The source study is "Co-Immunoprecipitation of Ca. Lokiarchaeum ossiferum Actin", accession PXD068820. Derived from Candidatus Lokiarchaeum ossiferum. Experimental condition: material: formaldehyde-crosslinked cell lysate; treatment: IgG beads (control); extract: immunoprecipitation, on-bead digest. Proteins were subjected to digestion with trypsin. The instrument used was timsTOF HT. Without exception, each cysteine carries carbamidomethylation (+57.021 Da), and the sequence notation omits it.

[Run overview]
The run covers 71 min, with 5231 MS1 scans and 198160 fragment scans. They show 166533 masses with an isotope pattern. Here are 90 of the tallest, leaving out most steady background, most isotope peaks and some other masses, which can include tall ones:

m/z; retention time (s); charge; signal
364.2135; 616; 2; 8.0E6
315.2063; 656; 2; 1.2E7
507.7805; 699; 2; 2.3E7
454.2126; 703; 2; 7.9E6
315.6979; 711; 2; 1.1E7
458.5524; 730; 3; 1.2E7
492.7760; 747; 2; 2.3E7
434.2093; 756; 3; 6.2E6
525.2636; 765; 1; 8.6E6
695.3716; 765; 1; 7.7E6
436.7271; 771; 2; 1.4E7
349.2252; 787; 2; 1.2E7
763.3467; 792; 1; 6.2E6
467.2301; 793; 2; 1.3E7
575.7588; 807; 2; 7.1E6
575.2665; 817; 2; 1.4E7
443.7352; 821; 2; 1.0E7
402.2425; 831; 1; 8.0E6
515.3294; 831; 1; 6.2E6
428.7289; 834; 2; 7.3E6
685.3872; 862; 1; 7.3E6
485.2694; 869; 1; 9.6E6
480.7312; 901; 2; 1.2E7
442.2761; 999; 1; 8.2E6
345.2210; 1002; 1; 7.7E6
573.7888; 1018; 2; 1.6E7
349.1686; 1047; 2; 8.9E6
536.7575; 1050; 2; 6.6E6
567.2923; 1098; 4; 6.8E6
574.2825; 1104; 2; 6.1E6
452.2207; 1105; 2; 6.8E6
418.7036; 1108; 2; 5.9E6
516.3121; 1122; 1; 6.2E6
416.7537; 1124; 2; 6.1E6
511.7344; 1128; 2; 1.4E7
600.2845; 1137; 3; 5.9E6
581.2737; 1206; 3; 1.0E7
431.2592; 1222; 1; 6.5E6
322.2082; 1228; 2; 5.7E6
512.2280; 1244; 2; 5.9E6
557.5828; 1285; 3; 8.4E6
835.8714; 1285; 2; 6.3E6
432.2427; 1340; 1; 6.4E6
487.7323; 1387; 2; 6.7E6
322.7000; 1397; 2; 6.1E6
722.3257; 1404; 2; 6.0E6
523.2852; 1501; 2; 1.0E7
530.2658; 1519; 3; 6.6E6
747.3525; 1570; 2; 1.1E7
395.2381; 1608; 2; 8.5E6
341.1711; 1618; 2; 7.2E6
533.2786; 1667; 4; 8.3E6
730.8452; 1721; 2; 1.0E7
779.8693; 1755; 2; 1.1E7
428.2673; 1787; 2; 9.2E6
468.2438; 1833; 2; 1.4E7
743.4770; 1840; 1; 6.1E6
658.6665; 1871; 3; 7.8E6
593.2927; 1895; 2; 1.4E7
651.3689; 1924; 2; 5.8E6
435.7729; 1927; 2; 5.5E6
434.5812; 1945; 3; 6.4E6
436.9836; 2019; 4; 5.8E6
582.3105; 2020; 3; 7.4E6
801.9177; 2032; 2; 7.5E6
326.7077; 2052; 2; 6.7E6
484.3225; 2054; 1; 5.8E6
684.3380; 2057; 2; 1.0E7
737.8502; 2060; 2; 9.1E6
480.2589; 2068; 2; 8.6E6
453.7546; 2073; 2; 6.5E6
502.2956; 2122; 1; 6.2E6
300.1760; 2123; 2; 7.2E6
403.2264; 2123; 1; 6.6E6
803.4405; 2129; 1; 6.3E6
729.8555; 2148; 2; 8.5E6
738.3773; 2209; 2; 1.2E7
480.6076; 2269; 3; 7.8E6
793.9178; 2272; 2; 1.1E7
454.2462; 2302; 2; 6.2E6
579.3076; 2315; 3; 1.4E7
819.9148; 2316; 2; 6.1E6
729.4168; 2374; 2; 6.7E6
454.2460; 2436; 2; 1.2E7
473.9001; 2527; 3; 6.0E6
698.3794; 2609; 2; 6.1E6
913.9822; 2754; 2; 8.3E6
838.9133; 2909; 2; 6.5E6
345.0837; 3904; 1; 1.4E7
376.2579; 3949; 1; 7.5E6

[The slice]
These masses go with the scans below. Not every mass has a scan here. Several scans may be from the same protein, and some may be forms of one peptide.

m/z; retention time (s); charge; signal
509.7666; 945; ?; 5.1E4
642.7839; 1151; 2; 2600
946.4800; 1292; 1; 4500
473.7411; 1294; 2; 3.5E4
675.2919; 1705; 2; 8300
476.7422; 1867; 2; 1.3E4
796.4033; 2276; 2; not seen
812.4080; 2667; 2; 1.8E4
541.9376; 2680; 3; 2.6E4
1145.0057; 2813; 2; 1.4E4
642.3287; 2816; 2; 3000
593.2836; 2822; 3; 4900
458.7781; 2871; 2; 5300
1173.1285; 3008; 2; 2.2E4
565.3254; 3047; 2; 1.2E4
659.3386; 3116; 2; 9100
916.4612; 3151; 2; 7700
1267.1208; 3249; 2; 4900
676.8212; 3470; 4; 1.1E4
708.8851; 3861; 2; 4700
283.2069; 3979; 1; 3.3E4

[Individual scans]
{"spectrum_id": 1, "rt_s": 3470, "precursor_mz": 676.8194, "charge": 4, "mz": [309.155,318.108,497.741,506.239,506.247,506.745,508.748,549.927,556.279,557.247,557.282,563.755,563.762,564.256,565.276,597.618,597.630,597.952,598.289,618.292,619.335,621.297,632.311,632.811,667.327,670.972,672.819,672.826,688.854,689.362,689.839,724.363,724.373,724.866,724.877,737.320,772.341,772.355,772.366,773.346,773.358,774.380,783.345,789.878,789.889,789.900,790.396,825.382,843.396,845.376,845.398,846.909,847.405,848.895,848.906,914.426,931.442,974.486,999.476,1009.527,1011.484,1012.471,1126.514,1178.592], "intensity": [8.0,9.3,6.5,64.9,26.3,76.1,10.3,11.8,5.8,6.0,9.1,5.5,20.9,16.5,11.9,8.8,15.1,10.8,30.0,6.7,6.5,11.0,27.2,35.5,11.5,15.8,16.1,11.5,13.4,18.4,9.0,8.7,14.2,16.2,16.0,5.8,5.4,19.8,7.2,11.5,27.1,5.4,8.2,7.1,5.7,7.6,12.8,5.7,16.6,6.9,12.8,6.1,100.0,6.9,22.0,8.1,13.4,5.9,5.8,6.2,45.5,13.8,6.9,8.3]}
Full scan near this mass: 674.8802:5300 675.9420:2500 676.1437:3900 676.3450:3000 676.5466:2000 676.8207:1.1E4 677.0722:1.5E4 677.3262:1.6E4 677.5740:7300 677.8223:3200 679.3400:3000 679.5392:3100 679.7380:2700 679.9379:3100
Explained peaks: 556.28 [y4], 772.36 [y6 +SE], 843.40 [y7 +A], 914.43 [y8 +A], 1011.48 [y9 +P], 506.24 [y9²⁺], 1126.51 [y10 +D], 563.76 [y10²⁺], 619.34 [b5], 632.31 [b11²⁺], 688.85 [b12²⁺ +L], 724.37 [b13²⁺ +A], 789.89 [b14²⁺ +M], 847.41 [b15²⁺ +D], 565.28 [b15³⁺], 597.62 [b16³⁺ +P], 931.44 [b17²⁺ +A], 621.30 [b17³⁺], 825.38 [y7-H2O], 999.48 [b9-H2O], 506.75 [y9²⁺ iso1], 597.95 [b16³⁺ iso1], 632.81 [b11²⁺ iso1], 724.88 [b13²⁺ iso1]
Peptide candidates:
- NRGYKPGEDFVLAMDPAASEFFDK [highly likely, 90%]

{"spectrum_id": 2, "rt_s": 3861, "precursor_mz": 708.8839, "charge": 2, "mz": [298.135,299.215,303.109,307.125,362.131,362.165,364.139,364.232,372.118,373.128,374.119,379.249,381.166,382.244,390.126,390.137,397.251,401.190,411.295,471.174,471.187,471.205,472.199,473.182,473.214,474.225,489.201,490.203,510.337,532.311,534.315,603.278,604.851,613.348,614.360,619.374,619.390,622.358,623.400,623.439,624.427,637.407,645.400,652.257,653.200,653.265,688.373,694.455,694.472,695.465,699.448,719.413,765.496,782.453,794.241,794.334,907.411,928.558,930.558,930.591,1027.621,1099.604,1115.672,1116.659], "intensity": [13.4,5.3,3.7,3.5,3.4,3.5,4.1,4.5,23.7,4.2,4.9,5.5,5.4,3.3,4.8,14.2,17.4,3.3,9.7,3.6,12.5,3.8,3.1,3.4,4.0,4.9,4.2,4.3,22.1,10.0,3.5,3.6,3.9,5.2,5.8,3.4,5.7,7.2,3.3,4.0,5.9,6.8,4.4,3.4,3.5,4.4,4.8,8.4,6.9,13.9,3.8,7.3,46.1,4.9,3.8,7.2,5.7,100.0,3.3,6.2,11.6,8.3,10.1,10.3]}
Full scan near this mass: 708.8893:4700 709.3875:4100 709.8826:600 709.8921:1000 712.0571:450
Explained peaks: 397.25 [y3 +LHK], 510.34 [y4 +L], 694.46 [y6 +AL], 765.50 [y7 +A], 928.56 [y8 +Y], 1027.62 [y9 +V], 622.36 [y11²⁺ +ES], 390.14 [b3 +[+42.0106]-MES], 489.20 [b4 +V], 652.26 [b5 +Y], 794.33 [b7 +AA], 907.41 [b8 +L], 613.35 [y11-H2O²⁺], 372.12 [b3-H2O], 471.19 [b4-H2O], 362.13 [a3], 364.23 [int(LLH)], 411.30 [int(ALLL)]
Peptide candidates:
- [+42.0106]-MESVYAALLLHK [almost certain, 99%]

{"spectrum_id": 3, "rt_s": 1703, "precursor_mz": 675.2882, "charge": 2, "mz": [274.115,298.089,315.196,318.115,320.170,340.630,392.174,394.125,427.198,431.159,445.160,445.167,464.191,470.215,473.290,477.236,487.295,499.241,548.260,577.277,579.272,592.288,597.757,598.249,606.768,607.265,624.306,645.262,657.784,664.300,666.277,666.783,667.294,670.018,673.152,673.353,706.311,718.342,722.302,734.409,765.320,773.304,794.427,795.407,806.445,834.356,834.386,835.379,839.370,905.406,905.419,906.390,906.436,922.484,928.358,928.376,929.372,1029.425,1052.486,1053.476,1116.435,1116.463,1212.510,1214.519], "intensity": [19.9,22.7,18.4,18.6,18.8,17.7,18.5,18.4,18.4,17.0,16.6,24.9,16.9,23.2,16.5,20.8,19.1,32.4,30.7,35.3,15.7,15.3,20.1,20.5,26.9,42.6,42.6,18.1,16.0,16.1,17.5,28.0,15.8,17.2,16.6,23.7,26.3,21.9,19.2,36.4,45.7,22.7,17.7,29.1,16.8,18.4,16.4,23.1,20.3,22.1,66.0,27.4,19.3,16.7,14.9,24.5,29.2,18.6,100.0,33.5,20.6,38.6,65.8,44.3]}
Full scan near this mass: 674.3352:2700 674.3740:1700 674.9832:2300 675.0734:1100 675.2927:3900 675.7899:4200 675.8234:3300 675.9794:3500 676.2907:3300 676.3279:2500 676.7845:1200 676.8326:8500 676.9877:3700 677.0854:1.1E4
Explained peaks: 464.19 [y3 +ECR], 577.28 [y4 +L], 706.31 [y5 +E], 834.39 [y6 +Q], 905.42 [y7 +A], 1052.49 [y8 +F], 1212.51 [y9 +C], 606.77 [y9²⁺], 445.17 [b3 +HCF], 773.30 [b6 +AQE], 597.76 [y9-H2O²⁺], 598.25 [y9-NH3²⁺], 666.28 [p-H2O²⁺], 666.78 [p-NH3²⁺]
Peptide candidates:
- HCFAQELECR [almost certain, 99%]

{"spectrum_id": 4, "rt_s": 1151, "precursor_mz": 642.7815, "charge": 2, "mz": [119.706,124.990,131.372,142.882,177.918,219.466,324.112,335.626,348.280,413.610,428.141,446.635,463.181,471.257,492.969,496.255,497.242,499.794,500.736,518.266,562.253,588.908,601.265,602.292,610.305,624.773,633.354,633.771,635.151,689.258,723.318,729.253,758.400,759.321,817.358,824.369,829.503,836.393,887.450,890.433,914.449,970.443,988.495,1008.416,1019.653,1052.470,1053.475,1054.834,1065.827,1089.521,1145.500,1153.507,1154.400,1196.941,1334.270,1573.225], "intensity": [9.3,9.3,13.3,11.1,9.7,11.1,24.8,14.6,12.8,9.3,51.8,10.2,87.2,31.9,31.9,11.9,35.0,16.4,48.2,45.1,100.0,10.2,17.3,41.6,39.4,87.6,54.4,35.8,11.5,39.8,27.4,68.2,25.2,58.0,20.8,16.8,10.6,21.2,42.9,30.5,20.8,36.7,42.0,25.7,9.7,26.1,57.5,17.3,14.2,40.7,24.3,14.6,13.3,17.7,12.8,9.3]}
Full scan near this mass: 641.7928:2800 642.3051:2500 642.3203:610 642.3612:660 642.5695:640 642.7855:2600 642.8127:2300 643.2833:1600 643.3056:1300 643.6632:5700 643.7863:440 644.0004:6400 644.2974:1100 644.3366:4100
Explained peaks: 723.32 [y5], 1052.47 [y8 +TEV], 1153.51 [y9 +T], 463.18 [b4], 562.25 [b5 +V], 1089.52 [y9-CH4SO], 633.77 [p-H2O²⁺]
Peptide candidates:
- MTTEVYHEM[+15.9949]K [highly likely, 90%]

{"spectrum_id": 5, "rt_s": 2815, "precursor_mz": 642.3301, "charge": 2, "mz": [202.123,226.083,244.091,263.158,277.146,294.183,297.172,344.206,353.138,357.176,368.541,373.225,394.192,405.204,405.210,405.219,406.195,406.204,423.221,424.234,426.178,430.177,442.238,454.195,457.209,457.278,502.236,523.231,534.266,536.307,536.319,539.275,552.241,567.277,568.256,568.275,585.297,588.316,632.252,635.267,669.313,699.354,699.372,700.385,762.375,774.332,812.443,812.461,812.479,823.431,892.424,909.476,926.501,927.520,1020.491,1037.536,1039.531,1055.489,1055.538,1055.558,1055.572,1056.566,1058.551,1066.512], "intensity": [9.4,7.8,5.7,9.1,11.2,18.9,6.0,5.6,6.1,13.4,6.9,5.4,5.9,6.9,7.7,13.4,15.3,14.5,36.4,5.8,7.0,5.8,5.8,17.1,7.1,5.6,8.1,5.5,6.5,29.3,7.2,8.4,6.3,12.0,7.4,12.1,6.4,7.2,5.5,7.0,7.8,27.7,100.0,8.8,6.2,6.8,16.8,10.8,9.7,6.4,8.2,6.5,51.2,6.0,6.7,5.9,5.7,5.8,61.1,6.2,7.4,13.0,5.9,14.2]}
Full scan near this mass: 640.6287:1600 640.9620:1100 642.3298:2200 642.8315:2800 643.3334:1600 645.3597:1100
Explained peaks: 294.18 [y2 +FK], 423.22 [y3 +E], 536.31 [y4 +L], 699.37 [y5 +Y], 812.46 [y6 +I], 926.50 [y7 +N], 1055.54 [y8 +E], 585.30 [b5], 405.21 [y3-H2O], 406.20 [y3-NH3], 909.48 [y7-NH3], 1037.54 [y8-H2O], 454.20 [b4-H2O], 567.28 [b5-H2O], 568.26 [b5-NH3], 226.08 [int(EN-H2O)], 244.09 [int(EN)], 357.18 [int(ENI)]
Peptide candidates:
- EVENIYLEFK [almost certain, 99%]

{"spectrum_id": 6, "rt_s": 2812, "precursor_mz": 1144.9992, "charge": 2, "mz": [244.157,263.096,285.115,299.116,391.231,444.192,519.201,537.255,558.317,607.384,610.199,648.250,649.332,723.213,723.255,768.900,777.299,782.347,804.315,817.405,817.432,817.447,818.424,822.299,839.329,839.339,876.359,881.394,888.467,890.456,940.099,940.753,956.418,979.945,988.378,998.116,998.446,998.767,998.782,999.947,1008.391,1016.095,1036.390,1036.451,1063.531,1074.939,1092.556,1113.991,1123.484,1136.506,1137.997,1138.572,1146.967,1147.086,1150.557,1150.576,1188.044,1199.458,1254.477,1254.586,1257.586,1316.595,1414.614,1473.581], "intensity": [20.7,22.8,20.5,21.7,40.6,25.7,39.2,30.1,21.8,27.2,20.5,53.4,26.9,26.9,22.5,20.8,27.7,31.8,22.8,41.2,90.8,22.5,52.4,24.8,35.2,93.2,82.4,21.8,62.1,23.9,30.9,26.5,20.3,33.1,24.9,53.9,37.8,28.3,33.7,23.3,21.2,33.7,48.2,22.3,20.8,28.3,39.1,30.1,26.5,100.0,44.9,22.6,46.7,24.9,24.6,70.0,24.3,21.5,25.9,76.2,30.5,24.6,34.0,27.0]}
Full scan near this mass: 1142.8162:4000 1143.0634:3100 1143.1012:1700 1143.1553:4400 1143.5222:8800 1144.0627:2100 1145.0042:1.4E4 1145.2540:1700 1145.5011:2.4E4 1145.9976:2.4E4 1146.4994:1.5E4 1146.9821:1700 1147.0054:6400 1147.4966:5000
Explained peaks: 649.33 [y5], 817.43 [y7 +PA], 888.47 [y8 +A], 1092.56 [y10 +GF], 839.34 [b8], 1254.48 [b13]
Peptide candidates:
- YGASSCNVGDEGGFAPALEMTR [highly likely, 90%]

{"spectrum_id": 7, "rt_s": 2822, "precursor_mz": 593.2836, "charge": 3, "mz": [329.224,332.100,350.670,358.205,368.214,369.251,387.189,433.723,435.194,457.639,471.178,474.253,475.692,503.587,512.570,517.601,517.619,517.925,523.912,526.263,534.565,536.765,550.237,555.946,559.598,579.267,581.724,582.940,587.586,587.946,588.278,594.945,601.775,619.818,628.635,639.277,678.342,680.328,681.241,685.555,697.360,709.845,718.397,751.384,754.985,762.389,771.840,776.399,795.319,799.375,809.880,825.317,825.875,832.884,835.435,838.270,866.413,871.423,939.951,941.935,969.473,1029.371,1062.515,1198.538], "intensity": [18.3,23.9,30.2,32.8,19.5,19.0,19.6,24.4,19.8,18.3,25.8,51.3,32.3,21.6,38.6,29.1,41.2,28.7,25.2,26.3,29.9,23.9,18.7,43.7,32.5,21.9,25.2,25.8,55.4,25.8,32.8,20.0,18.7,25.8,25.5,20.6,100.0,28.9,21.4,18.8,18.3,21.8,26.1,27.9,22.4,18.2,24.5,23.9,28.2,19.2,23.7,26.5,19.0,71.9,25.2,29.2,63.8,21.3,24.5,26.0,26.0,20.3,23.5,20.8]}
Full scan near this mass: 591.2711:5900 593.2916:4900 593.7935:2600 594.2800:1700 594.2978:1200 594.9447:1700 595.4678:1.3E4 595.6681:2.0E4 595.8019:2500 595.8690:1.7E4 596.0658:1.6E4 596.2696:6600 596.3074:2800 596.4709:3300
Explained peaks: 474.25 [y4], 678.34 [y6 +GF], 866.41 [y8 +GM], 832.88 [y16²⁺], 969.47 [b10], 579.27 [b12²⁺ +MG]
Peptide candidates:
- IGGTMHMALGMGFPETK [highly likely, 90%]

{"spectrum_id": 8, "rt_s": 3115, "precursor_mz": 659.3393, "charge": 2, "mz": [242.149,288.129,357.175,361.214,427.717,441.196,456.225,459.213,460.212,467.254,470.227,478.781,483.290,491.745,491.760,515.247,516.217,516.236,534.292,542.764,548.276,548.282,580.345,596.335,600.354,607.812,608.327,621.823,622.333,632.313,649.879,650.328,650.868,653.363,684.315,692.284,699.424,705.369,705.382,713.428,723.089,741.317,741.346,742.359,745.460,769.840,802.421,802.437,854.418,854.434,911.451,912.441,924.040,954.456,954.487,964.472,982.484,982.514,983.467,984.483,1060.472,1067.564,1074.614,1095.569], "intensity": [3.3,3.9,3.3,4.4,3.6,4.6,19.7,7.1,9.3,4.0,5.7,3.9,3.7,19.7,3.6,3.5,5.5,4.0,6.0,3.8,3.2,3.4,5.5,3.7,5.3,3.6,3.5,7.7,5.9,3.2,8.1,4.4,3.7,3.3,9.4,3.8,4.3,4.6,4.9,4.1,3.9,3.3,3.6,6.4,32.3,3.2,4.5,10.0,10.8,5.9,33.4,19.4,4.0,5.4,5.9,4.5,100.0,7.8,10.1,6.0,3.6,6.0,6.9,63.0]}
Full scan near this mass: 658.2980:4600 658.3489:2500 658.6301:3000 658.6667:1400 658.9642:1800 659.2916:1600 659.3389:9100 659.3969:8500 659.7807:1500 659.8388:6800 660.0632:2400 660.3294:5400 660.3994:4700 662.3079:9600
Explained peaks: 705.38 [y8], 802.44 [y9 +P], 516.24 [b4], 684.32 [b6 +PA], 741.35 [b7 +G], 854.42 [b8 +L], 427.72 [b8²⁺], 911.45 [b9 +G], 456.23 [b9²⁺], 982.48 [b10 +A], 491.75 [b10²⁺], 1095.57 [b11 +L], 548.28 [b11²⁺], 621.82 [b12²⁺ +F], 964.47 [b10-H2O], 954.49 [a10], 650.33 [p-H2O²⁺], 242.15 [int(AGL)]
Peptide candidates:
- KEEEPAGLGALFG [almost certain, 99%]

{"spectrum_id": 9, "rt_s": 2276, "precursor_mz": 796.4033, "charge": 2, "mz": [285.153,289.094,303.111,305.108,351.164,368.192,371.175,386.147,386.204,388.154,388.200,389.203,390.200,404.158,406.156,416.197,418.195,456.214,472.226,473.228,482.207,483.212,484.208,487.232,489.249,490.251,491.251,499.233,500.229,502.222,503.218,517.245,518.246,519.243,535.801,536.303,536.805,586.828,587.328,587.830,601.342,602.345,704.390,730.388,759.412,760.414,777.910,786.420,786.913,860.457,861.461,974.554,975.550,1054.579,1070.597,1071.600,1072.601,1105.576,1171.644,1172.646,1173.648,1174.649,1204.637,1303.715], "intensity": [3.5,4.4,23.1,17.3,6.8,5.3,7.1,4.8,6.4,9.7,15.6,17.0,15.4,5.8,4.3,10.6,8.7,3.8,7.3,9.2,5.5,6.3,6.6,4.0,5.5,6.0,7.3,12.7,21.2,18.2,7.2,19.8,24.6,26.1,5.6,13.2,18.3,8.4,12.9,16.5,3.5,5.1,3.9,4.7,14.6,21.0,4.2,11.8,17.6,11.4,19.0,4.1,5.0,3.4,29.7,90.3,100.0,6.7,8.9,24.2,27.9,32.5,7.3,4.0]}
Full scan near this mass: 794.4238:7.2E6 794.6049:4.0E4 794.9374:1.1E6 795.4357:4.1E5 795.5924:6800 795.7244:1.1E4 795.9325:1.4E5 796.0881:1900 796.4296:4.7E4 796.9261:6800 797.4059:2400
Explained peaks: 1105.58 [y10], 1204.64 [y11 +V], 1303.72 [y12 +V], 289.09 [b2 +CQ], 487.23 [b4 +VV]
Peptide candidates:
- CQVVTDDLTVTNVK [about even, 60%]
- something unlisted [about even, 40%]

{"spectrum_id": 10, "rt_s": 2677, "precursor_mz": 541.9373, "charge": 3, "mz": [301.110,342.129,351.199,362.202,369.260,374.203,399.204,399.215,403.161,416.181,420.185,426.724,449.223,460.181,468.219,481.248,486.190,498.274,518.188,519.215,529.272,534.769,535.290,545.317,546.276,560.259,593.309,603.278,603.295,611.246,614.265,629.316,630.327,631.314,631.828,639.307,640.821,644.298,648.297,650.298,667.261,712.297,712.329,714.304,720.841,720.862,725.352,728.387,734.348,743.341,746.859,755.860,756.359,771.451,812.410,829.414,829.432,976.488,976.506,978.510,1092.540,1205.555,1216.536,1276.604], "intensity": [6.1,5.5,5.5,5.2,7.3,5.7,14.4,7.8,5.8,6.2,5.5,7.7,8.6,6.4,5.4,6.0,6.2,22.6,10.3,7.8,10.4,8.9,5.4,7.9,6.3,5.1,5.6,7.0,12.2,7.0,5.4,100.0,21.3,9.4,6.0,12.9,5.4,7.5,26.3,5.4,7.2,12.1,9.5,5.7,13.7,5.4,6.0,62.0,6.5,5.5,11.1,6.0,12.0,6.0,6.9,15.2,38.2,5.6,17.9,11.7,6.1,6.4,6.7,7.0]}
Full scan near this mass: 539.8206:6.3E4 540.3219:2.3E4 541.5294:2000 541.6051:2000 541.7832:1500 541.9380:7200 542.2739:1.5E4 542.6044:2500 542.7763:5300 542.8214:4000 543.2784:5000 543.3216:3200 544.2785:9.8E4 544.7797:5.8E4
Explained peaks: 399.22 [y3 +SHR], 498.27 [y4 +V], 629.32 [y5 +M], 728.39 [y6 +V], 829.43 [y7 +T], 976.51 [y8 +F], 546.28 [y9²⁺ +D], 1205.56 [y10 +N], 603.30 [y10²⁺], 1276.60 [y11 +A], 755.86 [y13²⁺ +AY], 648.30 [b6], 725.35 [b13²⁺], 481.25 [y4-NH3], 812.41 [y7-NH3], 746.86 [y13-H2O²⁺], 420.19 [int(AYAN)]
Peptide candidates:
- LAYANDFTVMVSHR [almost certain, 99%]

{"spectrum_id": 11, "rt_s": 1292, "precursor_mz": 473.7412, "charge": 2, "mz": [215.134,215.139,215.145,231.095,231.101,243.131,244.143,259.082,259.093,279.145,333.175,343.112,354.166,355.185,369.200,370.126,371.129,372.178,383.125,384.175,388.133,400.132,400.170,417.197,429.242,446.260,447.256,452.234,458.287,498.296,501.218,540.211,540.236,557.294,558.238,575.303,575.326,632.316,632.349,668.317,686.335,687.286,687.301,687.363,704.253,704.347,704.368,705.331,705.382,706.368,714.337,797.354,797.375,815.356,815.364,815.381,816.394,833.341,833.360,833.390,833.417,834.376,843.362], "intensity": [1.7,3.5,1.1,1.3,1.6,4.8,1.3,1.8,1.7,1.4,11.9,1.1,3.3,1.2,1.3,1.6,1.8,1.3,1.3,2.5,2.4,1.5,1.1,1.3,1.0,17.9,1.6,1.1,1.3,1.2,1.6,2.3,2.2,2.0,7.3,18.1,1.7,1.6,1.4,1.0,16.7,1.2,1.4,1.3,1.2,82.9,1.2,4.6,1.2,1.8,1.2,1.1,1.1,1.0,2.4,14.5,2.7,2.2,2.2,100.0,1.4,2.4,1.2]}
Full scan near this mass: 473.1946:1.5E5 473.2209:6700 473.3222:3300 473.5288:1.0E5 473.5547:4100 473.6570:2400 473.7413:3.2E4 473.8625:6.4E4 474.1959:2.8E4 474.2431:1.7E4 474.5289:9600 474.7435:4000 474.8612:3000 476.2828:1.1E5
Explained peaks: 333.18 [y3 +GEK], 446.26 [y4 +L], 575.30 [y5 +E], 704.35 [y6 +E], 833.39 [y7 +E], 417.20 [y7²⁺], 243.13 [b2 +IE], 372.18 [b3 +E], 501.22 [b4 +E], 429.24 [y4-NH3], 557.29 [y5-H2O], 279.15 [y5-H2O²⁺], 686.34 [y6-H2O], 815.38 [y7-H2O], 354.17 [b3-H2O], 215.14 [a2], 231.10 [int(EE-CO)], 259.09 [int(EE)], 370.13 [int(EEE-H2O)], 388.13 [int(EEE)]
Peptide candidates:
- IEEELGEK [almost certain, 99%]

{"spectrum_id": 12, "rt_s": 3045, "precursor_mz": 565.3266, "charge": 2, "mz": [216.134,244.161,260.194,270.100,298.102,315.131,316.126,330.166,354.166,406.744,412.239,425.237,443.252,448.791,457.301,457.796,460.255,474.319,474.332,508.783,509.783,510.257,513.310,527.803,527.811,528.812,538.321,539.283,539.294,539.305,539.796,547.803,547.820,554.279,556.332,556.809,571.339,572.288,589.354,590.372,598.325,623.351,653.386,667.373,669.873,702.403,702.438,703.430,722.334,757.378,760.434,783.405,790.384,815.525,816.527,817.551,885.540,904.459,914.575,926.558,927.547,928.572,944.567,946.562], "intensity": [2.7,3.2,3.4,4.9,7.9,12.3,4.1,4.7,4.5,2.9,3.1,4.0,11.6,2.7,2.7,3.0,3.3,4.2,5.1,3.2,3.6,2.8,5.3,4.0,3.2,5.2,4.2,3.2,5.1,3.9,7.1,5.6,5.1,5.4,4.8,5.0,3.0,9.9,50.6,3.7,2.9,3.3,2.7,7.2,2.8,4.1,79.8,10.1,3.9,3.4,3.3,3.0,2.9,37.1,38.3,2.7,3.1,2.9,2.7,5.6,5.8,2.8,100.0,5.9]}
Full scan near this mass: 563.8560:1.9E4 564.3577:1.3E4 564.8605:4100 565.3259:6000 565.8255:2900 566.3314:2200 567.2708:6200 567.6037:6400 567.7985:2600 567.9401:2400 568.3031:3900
Explained peaks: 260.19 [y2 +LK], 474.33 [y4 +TI], 589.35 [y5 +D], 702.44 [y6 +L], 815.53 [y7 +L], 944.57 [y8 +E], 315.13 [b3 +GQE], 757.38 [b7], 457.30 [y4-NH3], 571.34 [y5-H2O], 926.56 [y8-H2O], 927.55 [y8-NH3], 527.81 [y9-H2O²⁺], 298.10 [b3-NH3], 556.33 [p-H2O²⁺], 556.81 [p-NH3²⁺], 330.17 [int(LDT)], 443.25 [int(LLDT)], 816.53 [y7 iso1]
Peptide candidates:
- GQELLDTILK [almost certain, 99%]

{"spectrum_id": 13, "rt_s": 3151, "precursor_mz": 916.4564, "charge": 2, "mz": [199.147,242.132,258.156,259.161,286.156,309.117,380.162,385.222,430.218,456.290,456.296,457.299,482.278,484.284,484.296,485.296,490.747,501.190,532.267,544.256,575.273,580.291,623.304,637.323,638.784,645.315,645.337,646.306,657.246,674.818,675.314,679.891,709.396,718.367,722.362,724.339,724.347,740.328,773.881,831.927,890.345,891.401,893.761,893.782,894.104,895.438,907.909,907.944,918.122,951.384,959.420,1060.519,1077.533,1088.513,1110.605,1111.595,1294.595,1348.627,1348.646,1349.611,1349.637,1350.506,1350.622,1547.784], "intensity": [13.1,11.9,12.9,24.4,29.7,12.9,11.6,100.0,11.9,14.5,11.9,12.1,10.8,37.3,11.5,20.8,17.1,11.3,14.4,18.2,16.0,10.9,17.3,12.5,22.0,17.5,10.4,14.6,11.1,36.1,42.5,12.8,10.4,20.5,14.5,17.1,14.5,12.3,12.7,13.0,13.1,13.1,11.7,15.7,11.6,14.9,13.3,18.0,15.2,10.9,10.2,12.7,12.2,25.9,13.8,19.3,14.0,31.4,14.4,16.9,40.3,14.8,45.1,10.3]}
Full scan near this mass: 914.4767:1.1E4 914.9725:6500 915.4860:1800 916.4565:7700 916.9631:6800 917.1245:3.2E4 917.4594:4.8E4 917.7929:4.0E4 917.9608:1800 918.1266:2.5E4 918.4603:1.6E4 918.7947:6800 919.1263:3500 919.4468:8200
Explained peaks: 532.27 [y5], 1088.51 [y10], 1348.63 [y12 +PY], 674.82 [y12²⁺], 724.35 [y13²⁺ +V], 773.88 [y14²⁺ +V], 286.16 [b2 +WV], 385.22 [b3 +V], 484.30 [b4 +V], 258.16 [a2], 456.30 [a4], 907.94 [p-NH3²⁺], 675.31 [y12²⁺ iso1], 1349.64 [y12 iso1]
Peptide candidates:
- WVVVPYPCDALAQDAK [highly likely, 90%]

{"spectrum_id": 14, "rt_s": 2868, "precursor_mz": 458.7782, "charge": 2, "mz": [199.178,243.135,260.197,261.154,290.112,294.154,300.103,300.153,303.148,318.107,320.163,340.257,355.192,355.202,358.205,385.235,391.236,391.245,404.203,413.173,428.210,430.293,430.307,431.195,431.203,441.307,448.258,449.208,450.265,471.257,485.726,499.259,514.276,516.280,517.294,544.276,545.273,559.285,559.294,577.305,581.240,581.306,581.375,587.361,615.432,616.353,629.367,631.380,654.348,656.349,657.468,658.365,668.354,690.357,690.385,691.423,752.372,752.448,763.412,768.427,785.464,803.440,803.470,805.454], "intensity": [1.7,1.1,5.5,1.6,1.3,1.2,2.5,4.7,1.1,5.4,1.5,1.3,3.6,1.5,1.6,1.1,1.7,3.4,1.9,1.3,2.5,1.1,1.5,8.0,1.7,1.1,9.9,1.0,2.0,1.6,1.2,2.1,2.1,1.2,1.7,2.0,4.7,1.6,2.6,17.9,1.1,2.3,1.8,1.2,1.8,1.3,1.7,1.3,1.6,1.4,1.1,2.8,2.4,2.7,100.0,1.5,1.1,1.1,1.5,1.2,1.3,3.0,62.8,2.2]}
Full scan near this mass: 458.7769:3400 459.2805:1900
Explained peaks: 260.20 [y2 +LK], 391.24 [y3 +M], 448.26 [y4 +G], 577.31 [y5 +E], 690.39 [y6 +L], 803.47 [y7 +L], 340.26 [b3 +ILL], 559.29 [y5-H2O], 785.46 [y7-H2O], 199.18 [a2], 450.27 [p-NH3²⁺], 243.14 [int(LE)], 300.15 [int(LEG)], 431.20 [int(LEGM)]
Peptide candidates:
- ILLEGMLK [almost certain, 99%]

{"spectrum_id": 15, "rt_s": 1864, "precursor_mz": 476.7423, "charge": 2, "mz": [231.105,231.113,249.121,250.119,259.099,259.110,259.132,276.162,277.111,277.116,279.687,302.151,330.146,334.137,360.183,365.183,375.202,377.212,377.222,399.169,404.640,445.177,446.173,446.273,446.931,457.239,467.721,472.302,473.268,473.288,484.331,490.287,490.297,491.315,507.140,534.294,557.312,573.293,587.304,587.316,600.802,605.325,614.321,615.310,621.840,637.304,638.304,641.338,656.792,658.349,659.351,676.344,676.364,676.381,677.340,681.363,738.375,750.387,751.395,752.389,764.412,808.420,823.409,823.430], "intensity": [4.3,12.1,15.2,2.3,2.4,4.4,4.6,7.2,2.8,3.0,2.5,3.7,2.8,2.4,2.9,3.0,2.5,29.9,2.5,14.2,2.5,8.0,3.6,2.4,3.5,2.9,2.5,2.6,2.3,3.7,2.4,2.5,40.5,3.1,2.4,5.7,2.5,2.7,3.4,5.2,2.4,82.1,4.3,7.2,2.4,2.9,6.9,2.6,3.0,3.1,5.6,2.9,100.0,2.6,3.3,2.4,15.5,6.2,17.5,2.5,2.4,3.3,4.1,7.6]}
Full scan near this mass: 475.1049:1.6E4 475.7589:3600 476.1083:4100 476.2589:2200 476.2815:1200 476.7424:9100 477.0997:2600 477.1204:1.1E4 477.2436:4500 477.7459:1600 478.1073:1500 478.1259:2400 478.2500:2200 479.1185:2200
Explained peaks: 276.16 [y2 +TR], 377.21 [y3 +T], 490.30 [y4 +L], 605.33 [y5 +D], 676.36 [y6 +A], 823.43 [y7 +F], 277.12 [b2 +EF], 360.18 [y3-NH3], 473.27 [y4-NH3], 587.32 [y5-H2O], 658.35 [y6-H2O], 259.11 [b2-H2O], 330.15 [b3-H2O], 445.18 [b4-H2O], 249.12 [a2], 334.14 [int(FAD)]
Peptide candidates:
- EFADLTTR [almost certain, 99%]

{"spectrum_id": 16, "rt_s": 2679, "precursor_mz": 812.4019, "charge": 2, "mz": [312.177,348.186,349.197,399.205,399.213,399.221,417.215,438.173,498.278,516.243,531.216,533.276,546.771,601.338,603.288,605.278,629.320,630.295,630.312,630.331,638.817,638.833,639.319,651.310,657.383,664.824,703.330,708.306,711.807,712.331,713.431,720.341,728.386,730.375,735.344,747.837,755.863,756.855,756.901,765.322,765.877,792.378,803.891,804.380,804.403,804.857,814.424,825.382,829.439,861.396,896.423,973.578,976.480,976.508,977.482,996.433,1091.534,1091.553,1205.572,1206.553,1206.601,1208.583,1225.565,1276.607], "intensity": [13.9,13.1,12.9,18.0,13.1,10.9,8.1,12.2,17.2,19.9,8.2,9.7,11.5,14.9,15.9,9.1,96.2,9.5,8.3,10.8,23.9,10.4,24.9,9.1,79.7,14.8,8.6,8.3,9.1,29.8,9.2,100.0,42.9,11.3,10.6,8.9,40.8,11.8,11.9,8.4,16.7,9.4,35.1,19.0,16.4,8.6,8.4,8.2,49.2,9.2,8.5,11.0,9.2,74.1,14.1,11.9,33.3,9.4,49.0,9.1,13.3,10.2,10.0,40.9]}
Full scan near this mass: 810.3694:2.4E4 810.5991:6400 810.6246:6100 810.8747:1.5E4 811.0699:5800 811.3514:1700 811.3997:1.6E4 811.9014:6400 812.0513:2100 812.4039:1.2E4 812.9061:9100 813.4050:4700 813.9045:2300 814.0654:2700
Same neutral mass as scan 10, in a different charge state and at about the same time. Shared peaks include that scan's y5, y6, y7, y8, y10, y10²⁺, y11 and y13²⁺.
Explained peaks: 312.18 [y2 +HR], 399.21 [y3 +S], 498.28 [y4 +V], 629.32 [y5 +M], 728.39 [y6 +V], 829.44 [y7 +T], 976.51 [y8 +F], 1091.53 [y9 +D], 1205.57 [y10 +N], 603.29 [y10²⁺], 1276.61 [y11 +A], 638.82 [y11²⁺], 720.34 [y12²⁺ +Y], 755.86 [y13²⁺ +A], 348.19 [b3 +LAY], 533.28 [b5 +AN], 896.42 [b8 +DFT], 516.24 [b5-NH3], 630.30 [b6-H2O], 977.48 [b9-H2O], 1208.58 [b11-NH3], 803.89 [p-NH3²⁺], 417.22 [int(VMVS)], 639.32 [y11²⁺ iso1]
Peptide candidates:
- LAYANDFTVMVSHR [almost certain, 99%]

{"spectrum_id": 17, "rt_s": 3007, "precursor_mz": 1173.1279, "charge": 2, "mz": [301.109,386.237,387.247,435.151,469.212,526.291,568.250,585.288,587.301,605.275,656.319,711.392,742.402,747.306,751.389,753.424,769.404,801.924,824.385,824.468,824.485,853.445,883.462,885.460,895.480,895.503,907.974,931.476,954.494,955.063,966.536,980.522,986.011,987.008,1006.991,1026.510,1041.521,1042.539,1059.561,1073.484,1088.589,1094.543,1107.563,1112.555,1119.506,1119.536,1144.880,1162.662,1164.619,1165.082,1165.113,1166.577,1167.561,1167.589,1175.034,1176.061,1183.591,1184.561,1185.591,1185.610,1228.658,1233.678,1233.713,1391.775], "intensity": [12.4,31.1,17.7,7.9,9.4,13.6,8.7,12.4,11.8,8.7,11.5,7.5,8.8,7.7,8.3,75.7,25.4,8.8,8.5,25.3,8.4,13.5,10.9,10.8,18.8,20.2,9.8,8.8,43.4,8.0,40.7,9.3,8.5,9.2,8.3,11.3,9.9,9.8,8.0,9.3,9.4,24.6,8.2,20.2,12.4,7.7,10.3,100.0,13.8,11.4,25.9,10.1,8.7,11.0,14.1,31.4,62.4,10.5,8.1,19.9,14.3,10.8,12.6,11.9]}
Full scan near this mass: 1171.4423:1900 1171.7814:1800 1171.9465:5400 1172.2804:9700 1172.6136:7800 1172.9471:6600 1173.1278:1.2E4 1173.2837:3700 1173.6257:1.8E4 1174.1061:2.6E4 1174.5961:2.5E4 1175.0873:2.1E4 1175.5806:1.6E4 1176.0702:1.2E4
Explained peaks: 386.24 [y4], 753.42 [y9], 824.47 [y10 +A], 895.50 [y11 +A], 966.54 [y12 +A], 1162.66 [y14 +PV], 1233.68 [y15 +A], 1391.78 [y17 +SA], 1059.56 [y24²⁺], 585.29 [b5], 769.40 [b7 +IA], 883.46 [b8 +N], 954.49 [b9 +A], 1041.52 [b10 +S], 1112.56 [b11 +A], 1183.59 [b12 +A], 568.25 [b5-NH3], 751.39 [b7-H2O], 1094.54 [b11-H2O], 1166.58 [b12-NH3], 1164.62 [p-NH3²⁺], 1165.11 [p-NH3²⁺ iso1], 1167.59 [b12-NH3 iso1]
Peptide candidates:
- NIDELIANASAAPVAAAPAAGAPAAK [almost certain, 99%]

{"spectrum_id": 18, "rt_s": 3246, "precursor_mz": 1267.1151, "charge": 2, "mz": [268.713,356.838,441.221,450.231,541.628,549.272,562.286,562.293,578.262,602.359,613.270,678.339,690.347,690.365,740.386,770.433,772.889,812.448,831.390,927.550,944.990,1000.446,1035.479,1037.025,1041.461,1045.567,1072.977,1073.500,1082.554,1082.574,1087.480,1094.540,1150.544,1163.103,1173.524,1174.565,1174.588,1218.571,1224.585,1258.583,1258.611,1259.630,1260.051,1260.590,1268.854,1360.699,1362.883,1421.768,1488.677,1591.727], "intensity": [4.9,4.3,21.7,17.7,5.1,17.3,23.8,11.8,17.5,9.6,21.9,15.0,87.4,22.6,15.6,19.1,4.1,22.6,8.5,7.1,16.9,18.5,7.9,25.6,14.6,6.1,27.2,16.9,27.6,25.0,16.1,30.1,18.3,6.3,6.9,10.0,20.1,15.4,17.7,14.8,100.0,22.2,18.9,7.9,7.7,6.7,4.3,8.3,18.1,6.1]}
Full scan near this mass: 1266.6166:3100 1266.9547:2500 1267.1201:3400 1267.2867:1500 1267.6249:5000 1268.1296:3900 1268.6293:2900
Explained peaks: 602.36 [y5], 1045.57 [y10], 1174.59 [y11 +E], 1360.70 [y13 +SV], 562.29 [b5], 690.35 [b6 +Q], 1173.52 [b11], 1260.59 [b12 +S], 1488.68 [b14 +VE], 1258.61 [p-NH3²⁺]
Peptide candidates:
- YAIDVQPGDDVSVEGSEVANDLIK [highly likely, 90%]

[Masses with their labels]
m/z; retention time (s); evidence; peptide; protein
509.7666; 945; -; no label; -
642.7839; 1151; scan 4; MTTEVYHEM[+15.9949]K; eno
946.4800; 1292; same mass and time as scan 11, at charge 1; IEEELGEK; eno
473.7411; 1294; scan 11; IEEELGEK; eno
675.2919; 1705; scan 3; HCFAQELECR; 4-vinyl reductase 4VR domain-containing protein (A0ABY6I1Q6)
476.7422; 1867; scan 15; EFADLTTR; eno
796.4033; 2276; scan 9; CQVVTDDLTVTNVK (uncertain); eno, if the peptide is right
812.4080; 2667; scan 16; LAYANDFTVMVSHR; eno
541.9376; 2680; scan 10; LAYANDFTVMVSHR; eno
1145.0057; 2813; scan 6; YGASSCNVGDEGGFAPALEMTR; eno
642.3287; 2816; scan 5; EVENIYLEFK; Aminopeptidase (A0ABY6HM77)
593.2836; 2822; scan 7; IGGTMHMALGMGFPETK; Aminopeptidase (A0ABY6HM77)
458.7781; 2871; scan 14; ILLEGMLK; 4-vinyl reductase 4VR domain-containing protein (A0ABY6I1Q6)
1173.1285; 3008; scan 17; NIDELIANASAAPVAAAPAAGAPAAK; rpl12
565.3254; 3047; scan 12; GQELLDTILK; Aminopeptidase (A0ABY6HM77)
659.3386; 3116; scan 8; KEEEPAGLGALFG; rpl12
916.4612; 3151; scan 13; WVVVPYPCDALAQDAK; Aminopeptidase (A0ABY6HM77)
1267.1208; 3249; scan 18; YAIDVQPGDDVSVEGSEVANDLIK; Aminopeptidase (A0ABY6HM77)
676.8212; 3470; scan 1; NRGYKPGEDFVLAMDPAASEFFDK; eno
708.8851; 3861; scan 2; [+42.0106]-MESVYAALLLHK; rpl12
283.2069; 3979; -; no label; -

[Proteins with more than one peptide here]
- Scans 1, 4, 6, 10, 11, 15 and 16: 6 peptides of Enolase (eno, A0ABY6HQ76). These scans cover residues 187-196, 203-224, 236-259, 303-310, 361-374 and 415-422 of its 436 residues. Scan 9 may belong here too.
- Scans 2, 8 and 17: 3 peptides of Large ribosomal subunit protein P1 (rpl12, A0ABY6HWP2). These scans cover residues 1-12, 49-74 and 86-98 of its 98 residues.
- Scans 3 and 14: 2 peptides of 4-vinyl reductase 4VR domain-containing protein (NEF87_005024, A0ABY6I1Q6). These scans cover residues 4-11 and 132-141 of its 159 residues.
- Scans 5, 7, 12, 13 and 18: 5 peptides of Aminopeptidase (NEF87_000897, A0ABY6HM77). These scans cover residues 15-38, 137-152, 254-263, 275-284 and 315-331 of its 369 residues.